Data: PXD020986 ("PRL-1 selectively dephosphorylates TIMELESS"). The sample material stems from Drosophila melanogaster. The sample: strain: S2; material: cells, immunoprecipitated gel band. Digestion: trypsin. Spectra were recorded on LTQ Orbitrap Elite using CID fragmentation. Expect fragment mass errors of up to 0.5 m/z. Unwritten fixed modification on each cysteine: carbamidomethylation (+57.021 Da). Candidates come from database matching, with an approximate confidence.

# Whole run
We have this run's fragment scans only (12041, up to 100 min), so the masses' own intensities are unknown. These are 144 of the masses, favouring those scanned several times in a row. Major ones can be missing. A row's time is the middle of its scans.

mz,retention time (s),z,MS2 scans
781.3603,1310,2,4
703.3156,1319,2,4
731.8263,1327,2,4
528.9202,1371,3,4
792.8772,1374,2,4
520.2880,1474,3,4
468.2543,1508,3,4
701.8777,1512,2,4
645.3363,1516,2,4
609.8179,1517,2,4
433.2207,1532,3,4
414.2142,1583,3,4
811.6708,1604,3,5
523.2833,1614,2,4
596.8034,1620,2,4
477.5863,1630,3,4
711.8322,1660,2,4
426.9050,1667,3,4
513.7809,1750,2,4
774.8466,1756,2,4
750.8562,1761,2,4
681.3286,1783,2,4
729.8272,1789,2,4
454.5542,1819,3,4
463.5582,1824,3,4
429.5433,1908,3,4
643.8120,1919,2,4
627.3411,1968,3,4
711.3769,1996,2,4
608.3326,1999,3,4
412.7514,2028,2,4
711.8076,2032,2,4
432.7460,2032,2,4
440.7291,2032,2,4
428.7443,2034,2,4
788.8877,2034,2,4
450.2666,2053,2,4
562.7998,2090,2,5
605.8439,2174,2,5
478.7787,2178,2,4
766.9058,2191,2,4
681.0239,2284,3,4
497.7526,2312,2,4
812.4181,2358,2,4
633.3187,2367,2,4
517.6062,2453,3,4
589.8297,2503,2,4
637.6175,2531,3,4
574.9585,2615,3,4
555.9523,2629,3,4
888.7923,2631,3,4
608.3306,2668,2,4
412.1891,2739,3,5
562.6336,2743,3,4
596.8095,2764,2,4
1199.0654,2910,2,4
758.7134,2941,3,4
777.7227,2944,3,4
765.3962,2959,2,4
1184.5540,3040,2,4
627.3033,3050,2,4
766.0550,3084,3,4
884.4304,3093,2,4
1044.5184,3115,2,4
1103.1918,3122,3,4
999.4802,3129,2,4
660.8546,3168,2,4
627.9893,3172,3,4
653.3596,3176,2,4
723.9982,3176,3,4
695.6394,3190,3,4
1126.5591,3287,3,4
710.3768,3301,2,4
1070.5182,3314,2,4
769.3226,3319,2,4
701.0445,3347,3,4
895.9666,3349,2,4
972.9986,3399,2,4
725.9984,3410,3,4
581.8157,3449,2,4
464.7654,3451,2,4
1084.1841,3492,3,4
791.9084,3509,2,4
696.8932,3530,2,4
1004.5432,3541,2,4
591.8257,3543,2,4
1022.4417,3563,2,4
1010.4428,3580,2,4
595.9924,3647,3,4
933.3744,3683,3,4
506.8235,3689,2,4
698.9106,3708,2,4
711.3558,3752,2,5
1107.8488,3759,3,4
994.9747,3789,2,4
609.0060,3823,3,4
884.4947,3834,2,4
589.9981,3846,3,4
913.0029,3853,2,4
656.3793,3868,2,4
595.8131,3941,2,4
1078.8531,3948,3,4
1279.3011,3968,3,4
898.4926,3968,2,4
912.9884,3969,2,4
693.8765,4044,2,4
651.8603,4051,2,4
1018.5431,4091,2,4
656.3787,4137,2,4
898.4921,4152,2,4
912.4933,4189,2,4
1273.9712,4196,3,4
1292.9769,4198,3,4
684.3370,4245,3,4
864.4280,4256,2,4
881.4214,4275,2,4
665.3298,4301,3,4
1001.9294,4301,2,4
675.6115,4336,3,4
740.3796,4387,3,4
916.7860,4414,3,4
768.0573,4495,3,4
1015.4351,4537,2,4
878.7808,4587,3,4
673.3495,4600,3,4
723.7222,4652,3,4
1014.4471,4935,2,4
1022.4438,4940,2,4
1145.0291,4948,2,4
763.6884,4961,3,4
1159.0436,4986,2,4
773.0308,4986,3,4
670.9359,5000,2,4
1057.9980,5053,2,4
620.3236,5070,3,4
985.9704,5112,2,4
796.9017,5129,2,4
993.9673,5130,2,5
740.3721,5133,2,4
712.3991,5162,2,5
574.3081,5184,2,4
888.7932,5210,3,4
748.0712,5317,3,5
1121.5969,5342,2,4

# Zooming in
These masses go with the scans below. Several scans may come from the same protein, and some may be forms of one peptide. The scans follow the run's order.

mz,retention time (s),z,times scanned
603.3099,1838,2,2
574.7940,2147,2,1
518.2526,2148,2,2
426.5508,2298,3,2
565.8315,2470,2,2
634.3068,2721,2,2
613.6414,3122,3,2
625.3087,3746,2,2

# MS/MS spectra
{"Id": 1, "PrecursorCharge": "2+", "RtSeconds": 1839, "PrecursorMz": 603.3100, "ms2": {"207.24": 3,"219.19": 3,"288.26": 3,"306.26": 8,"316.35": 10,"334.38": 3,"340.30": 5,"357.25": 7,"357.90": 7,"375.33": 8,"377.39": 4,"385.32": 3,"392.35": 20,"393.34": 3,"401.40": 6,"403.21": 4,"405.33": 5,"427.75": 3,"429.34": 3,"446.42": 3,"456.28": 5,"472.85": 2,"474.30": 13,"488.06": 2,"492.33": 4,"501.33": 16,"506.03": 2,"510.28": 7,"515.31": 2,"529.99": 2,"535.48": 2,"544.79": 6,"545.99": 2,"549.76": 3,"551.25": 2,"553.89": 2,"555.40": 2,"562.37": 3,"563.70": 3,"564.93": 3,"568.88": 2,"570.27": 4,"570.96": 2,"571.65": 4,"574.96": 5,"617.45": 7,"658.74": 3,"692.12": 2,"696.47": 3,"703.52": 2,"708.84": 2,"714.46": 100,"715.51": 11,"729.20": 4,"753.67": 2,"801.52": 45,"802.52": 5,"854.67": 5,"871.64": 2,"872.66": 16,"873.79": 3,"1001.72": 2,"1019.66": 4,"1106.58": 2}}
Assignments:
ion	m/z
a3	306.26
b3-H2O	316.35
b3	334.38
y7++	357.90
a4	377.39
y8-H2O++	392.35
b4	405.33
b5-H2O	474.30
b5	492.33
y10-H2O++	501.33
y6	617.45
y7-H2O	696.47
y7	714.46
y7 13C	715.51
y8	801.52
y8 13C	802.52
b9	871.64
y9	872.66
y9 13C	873.79
y10	1019.66
Candidate peptides:
* VSFASPPNATSK (99%)
From: Secretory 16, isoform J (Sec16, X2JEY9)

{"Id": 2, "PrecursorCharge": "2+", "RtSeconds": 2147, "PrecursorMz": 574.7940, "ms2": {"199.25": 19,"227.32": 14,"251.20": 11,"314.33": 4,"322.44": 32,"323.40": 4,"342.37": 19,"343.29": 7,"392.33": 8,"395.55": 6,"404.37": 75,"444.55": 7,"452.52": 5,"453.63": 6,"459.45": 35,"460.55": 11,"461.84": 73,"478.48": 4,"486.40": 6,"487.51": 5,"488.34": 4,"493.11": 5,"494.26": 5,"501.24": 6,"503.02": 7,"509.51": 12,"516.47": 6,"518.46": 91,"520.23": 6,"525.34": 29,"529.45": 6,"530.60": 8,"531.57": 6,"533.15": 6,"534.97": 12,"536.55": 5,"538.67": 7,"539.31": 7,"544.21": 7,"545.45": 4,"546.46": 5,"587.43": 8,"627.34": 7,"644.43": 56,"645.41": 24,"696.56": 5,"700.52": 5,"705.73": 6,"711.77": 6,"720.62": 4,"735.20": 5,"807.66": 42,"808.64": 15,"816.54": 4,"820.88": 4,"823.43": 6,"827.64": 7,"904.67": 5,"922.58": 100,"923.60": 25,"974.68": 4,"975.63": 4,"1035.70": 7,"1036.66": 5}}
Assignments:
ion	m/z
a2	199.25
b2	227.32
a3	314.33
y2	322.44
b3	342.37
y6++	404.37
y3	459.45
y3 13C	460.55
y7++	461.84
y8-H2O++	509.51
y8++	518.46
y4	587.43
y5	644.43
y5 13C	645.41
y6	807.66
y6 13C	808.64
b7	827.64
y7	922.58
y7 13C	923.60
b8	974.68
y8	1035.70
y8 13C	1036.66
Candidate peptides:
* ILDYGQHFR (99%)
From: Secretory 16, isoform J (Sec16, X2JEY9)

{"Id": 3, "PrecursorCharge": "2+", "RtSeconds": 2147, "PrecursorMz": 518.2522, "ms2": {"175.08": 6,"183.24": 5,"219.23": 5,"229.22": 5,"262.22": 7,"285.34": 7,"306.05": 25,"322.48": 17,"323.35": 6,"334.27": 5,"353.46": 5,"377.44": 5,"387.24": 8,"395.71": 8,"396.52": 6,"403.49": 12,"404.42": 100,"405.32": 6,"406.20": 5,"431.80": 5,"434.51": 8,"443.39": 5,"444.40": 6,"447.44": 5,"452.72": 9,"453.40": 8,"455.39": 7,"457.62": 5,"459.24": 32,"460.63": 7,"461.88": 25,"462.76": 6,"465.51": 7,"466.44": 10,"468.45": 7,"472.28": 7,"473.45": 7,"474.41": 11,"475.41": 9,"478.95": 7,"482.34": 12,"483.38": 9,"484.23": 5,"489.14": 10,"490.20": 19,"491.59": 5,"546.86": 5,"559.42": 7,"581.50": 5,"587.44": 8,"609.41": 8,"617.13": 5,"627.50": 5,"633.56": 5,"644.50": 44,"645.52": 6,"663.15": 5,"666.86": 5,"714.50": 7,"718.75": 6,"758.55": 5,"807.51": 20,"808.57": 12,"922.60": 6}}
Against scan 2, this peptide measures about 113.08 Da lighter. The peaks in common include scan 2's y3, y4, y5, y6, y6++, y7 and y7++. Shifted by that mass: scan 2's b3 to 229.22 (b2 here), b7 to 714.50 (b6 here).
Assignments:
ion	m/z
b2	229.22
y6++	404.42
y3	459.24
y7++	461.88
b5-H2O	559.42
y4	587.44
y5-NH3	627.50
y5	644.50
y5 13C	645.52
b6	714.50
y6	807.51
y6 13C	808.57
y7	922.60
Candidate peptides:
* LDYGQHFR (99%)
From: Secretory 16, isoform J (Sec16, X2JEY9)

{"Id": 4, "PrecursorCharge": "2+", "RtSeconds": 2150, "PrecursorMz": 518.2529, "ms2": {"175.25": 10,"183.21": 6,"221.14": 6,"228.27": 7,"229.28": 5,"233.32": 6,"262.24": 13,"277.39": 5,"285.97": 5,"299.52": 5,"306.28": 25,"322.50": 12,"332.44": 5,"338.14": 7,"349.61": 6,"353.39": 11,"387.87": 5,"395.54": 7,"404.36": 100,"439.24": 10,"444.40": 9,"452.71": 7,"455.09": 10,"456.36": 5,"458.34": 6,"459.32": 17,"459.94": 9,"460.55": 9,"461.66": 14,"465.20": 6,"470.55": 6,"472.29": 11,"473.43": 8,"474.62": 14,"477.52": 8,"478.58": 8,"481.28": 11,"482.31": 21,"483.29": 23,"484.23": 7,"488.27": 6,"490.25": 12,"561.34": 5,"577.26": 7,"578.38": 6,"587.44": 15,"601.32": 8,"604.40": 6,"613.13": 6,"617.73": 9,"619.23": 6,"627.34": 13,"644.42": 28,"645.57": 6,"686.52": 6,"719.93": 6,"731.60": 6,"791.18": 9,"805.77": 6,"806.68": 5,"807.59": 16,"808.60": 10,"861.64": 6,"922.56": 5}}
The same precursor as scan 3 and at about the same time. Recurring here: scan 3's b2, y3, y4, y5, y6, y6++ and y7.
Assignments:
ion	m/z
y1	175.25
b2	229.28
y6++	404.36
y3	459.32
y4	587.44
y5	644.42
y5 13C	645.57
y6	807.59
y6 13C	808.60
b7	861.64
y7	922.56
Candidate peptides:
* LDYGQHFR (99%)
From: Secretory 16, isoform J (Sec16, X2JEY9)

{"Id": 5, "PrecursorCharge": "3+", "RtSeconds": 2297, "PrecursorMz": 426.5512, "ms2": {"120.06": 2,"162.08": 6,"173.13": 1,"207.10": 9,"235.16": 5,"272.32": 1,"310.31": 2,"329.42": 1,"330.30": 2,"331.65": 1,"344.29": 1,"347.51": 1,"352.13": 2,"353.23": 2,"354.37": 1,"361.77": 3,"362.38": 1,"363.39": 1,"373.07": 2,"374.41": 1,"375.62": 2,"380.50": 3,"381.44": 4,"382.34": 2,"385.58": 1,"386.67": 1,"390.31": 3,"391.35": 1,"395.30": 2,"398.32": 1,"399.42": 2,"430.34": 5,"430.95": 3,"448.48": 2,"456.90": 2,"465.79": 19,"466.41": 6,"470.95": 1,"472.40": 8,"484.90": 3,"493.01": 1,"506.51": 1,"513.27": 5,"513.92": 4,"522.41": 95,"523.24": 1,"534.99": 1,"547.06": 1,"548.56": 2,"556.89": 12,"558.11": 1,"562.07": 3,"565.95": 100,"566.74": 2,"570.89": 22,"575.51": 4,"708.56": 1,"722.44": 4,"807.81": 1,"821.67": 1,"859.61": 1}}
Assignments:
ion	m/z
a2	207.10
b2	235.16
y2	310.31
y5++	361.77
y7++	465.79
b8++	484.90
y8++	522.41
y9-H2O++	556.89
y9++	565.95
y4	575.51
y5	722.44
Candidate peptides:
* FSIAHFQHYK (99%)
From: Secretory 16, isoform J (Sec16, X2JEY9)

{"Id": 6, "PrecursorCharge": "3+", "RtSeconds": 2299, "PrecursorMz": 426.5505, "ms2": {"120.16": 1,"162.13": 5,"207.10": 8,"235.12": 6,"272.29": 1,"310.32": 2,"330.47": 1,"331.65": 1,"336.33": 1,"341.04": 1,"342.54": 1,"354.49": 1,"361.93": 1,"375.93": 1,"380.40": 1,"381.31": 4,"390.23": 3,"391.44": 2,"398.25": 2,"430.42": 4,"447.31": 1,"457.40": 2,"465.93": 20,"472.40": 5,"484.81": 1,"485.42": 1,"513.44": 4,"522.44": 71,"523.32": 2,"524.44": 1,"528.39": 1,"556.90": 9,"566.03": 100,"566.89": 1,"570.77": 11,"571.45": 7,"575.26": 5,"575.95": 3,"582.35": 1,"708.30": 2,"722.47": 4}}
Same precursor as scan 5 and at about the same time. Shared peaks include that scan's b2, y4, y5, y7++, y8++ and y9++.
Assignments:
ion	m/z
a2	207.10
b2	235.12
y7++	465.93
y8++	522.44
y9-H2O++	556.90
y9++	566.03
y4	575.26
y5	722.47
Candidate peptides:
* FSIAHFQHYK (99%)
From: Secretory 16, isoform J (Sec16, X2JEY9)

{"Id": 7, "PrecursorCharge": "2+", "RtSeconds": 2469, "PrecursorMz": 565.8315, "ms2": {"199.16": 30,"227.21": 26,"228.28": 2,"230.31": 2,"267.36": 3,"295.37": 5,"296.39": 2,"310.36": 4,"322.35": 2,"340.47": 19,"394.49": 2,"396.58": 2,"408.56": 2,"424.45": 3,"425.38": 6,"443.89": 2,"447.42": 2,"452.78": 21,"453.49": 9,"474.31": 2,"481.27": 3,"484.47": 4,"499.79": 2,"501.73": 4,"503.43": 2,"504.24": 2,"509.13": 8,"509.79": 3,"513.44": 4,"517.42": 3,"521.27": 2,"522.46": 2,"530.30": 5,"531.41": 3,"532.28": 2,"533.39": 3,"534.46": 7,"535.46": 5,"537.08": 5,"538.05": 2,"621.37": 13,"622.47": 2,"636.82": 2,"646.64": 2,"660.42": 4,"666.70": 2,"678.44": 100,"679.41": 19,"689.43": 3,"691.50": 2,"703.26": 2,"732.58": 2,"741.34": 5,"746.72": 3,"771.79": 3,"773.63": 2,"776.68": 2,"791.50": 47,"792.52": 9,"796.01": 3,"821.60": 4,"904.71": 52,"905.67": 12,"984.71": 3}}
Assignments:
ion	m/z
a2	199.16
b2	227.21
y2	310.36
b3-H2O	322.35
b3	340.47
a4	425.38
y8++	452.78
b4	453.49
y4-NH3	517.42
y4	534.46
y5	621.37
y5 13C	622.47
y6-H2O	660.42
y6	678.44
y6 13C	679.41
y7	791.50
y7 13C	792.52
b8	821.60
y8	904.71
y8 13C	905.67
b9	984.71
Candidate peptides:
* LILLGSSHYK (99%)
From: Secretory 16, isoform J (Sec16, X2JEY9)

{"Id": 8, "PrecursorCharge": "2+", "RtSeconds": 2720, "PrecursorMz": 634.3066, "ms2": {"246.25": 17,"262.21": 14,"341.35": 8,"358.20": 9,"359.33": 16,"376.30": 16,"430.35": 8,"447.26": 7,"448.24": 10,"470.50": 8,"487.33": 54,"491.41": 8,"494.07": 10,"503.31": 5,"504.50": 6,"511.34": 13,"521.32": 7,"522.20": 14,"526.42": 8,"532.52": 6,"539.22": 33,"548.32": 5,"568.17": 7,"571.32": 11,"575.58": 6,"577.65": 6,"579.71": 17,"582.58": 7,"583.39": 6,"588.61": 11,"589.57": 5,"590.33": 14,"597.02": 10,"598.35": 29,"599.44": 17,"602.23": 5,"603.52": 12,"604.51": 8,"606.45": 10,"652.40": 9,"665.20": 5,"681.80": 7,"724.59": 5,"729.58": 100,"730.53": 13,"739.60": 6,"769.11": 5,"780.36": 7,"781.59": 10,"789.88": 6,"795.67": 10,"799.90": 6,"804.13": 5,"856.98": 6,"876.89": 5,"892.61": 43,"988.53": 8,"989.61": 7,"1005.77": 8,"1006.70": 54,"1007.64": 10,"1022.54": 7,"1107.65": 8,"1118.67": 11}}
Assignments:
ion	m/z
y2	246.25
b2	262.21
y3-H2O	341.35
b3-H2O	358.20
y3	359.33
b3	376.30
y4	487.33
a4	511.34
b4-H2O	521.32
b4-NH3	522.20
b4	539.22
b5	652.40
y6	729.58
y6 13C	730.53
y7	892.61
y8	1006.70
y8 13C	1007.64
b8	1022.54
y9	1107.65
Candidate peptides:
* CTNYLEQIAR (99%)
From: Secretory 16, isoform J (Sec16, X2JEY9)

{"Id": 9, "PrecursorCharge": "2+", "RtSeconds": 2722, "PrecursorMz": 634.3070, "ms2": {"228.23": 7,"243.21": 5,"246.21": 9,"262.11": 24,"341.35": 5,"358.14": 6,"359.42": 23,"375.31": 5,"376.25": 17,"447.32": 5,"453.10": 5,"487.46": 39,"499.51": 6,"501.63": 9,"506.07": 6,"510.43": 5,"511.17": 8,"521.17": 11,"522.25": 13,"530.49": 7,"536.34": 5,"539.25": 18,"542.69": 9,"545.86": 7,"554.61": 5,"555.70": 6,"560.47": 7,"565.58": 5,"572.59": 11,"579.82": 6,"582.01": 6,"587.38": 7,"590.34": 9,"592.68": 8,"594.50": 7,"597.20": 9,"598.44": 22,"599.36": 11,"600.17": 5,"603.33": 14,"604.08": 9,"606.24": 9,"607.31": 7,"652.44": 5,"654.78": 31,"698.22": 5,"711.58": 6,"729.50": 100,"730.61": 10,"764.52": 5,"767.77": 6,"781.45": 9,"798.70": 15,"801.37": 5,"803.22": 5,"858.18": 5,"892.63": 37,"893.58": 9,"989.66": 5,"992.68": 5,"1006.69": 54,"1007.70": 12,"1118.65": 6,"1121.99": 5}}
The same precursor as scan 8 and at about the same time. The peaks in common include scan 8's b4, b5, y2, y3, y4, y6, y7 and y8.
Assignments:
ion	m/z
y2-H2O	228.23
y2	246.21
b2	262.11
y3-H2O	341.35
b3-H2O	358.14
y3	359.42
b3	376.25
y4	487.46
b4-H2O	521.17
b4-NH3	522.25
b4	539.25
y5-H2O	598.44
y5-H2O 13C	599.36
b5	652.44
y6-H2O	711.58
y6	729.50
y6 13C	730.61
b6	781.45
y7	892.63
y7 13C	893.58
y8-NH3	989.66
y8	1006.69
y8 13C	1007.70
Candidate peptides:
* CTNYLEQIAR (99%)
From: Secretory 16, isoform J (Sec16, X2JEY9)

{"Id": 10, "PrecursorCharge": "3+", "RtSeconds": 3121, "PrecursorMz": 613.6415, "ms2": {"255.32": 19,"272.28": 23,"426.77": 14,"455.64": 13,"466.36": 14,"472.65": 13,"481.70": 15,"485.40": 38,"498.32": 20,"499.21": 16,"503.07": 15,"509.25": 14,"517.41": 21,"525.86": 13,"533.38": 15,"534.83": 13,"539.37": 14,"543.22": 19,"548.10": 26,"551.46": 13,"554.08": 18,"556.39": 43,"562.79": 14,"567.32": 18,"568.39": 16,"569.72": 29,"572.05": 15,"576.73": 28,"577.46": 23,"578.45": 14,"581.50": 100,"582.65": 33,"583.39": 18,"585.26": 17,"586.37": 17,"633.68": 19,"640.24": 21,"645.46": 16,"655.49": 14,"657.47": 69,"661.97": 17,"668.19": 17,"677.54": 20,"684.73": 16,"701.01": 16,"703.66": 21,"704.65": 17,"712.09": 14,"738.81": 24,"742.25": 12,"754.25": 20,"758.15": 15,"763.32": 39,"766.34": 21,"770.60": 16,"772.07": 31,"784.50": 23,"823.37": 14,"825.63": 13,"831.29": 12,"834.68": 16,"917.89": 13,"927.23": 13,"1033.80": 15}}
Assignments:
ion	m/z
y2	272.28
y4	485.40
y5-NH3	539.37
y5	556.39
y6	657.47
y7	770.60
y15-H2O++	772.07
b15++	784.50
Candidate peptides:
* YDSSATELTTLTANVPR (90%)
From: Secretory 16, isoform J (Sec16, X2JEY9)

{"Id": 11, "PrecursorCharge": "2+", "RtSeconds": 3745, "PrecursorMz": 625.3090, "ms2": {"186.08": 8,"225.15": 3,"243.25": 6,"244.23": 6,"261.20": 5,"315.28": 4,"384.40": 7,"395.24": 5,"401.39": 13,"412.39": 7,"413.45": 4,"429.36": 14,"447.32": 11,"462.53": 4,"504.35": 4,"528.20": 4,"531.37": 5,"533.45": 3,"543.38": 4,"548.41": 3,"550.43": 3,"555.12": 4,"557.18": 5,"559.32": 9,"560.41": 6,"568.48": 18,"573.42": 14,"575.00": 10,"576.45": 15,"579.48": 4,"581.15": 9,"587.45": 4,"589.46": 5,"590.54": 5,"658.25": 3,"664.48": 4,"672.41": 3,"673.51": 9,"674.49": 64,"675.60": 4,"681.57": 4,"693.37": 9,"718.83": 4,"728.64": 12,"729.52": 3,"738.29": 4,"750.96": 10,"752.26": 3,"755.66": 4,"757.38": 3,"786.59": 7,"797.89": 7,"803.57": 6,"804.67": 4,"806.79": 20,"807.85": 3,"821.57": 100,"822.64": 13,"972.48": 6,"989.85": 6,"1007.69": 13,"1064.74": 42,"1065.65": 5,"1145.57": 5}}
Assignments:
ion	m/z
b2	186.08
b3-H2O	225.15
y2-NH3	244.23
y2	261.20
a4	401.39
b4-NH3	412.39
b4	429.36
y3	447.32
y8++	504.35
a5	548.41
b5-NH3	559.32
y4	560.41
y10++	568.48
b5	576.45
b7-H2O	672.41
b7-NH3	673.51
y6	674.49
y6 13C	675.60
b8-NH3	786.59
b8	803.57
y7	821.57
y7 13C	822.64
b9-NH3	972.48
y8	1007.69
y9	1064.74
y9 13C	1065.65
Candidate peptides:
* NAGWFGGLWNK (99%)
From: Secretory 16, isoform J (Sec16, X2JEY9)

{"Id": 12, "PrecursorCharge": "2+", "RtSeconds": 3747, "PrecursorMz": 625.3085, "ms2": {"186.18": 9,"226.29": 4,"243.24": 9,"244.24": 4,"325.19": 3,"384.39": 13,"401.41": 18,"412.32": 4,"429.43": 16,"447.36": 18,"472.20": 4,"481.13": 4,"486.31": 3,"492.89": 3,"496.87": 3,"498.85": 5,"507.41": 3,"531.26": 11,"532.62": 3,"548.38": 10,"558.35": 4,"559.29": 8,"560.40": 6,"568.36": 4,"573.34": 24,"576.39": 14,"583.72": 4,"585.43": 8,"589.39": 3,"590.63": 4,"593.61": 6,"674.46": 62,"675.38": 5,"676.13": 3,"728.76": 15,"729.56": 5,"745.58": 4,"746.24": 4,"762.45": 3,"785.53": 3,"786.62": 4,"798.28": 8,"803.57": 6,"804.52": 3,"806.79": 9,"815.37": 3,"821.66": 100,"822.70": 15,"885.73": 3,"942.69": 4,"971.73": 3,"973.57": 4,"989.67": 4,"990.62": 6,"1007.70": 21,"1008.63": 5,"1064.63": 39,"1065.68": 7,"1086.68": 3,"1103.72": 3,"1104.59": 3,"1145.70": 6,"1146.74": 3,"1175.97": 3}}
The same precursor as scan 11 and at about the same time. Shared peaks include scan 11's b5, y3, y4, y6, y7, y8, y9 and y10++.
Assignments:
ion	m/z
b2	186.18
b3-NH3	226.29
b3	243.24
a4	401.41
b4-NH3	412.32
b4 or y3-H2O	429.43
y3	447.36
a5	548.38
b5-H2O	558.35
b5-NH3	559.29
y4	560.40
y10++	568.36
b5	576.39
y6	674.46
y6 13C	675.38
b8-H2O	785.53
y7	821.66
y7 13C	822.70
b9	989.67
y8-NH3	990.62
y8	1007.70
y8 13C	1008.63
y9	1064.63
y9 13C	1065.68
b10-NH3	1086.68
b10	1103.72
Candidate peptides:
* NAGWFGGLWNK (99%)
From: Secretory 16, isoform J (Sec16, X2JEY9)

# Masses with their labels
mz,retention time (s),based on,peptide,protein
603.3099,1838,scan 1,VSFASPPNATSK,Sec16
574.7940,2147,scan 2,ILDYGQHFR,Sec16
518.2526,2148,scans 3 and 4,LDYGQHFR,Sec16
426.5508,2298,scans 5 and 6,FSIAHFQHYK,Sec16
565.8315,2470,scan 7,LILLGSSHYK,Sec16
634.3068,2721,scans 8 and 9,CTNYLEQIAR,Sec16
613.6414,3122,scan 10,YDSSATELTTLTANVPR,Sec16
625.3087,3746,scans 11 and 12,NAGWFGGLWNK,Sec16

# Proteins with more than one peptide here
- Scans 1, 2, 3, 4, 5, 6, 7, 8, 9, 10, 11 and 12: 8 peptides of Secretory 16, isoform J (Sec16, X2JEY9). These scans cover residues 1515-1541, 1569-1578, 1585-1603, 1638-1649 and 2028-2038 of its 2242 residues.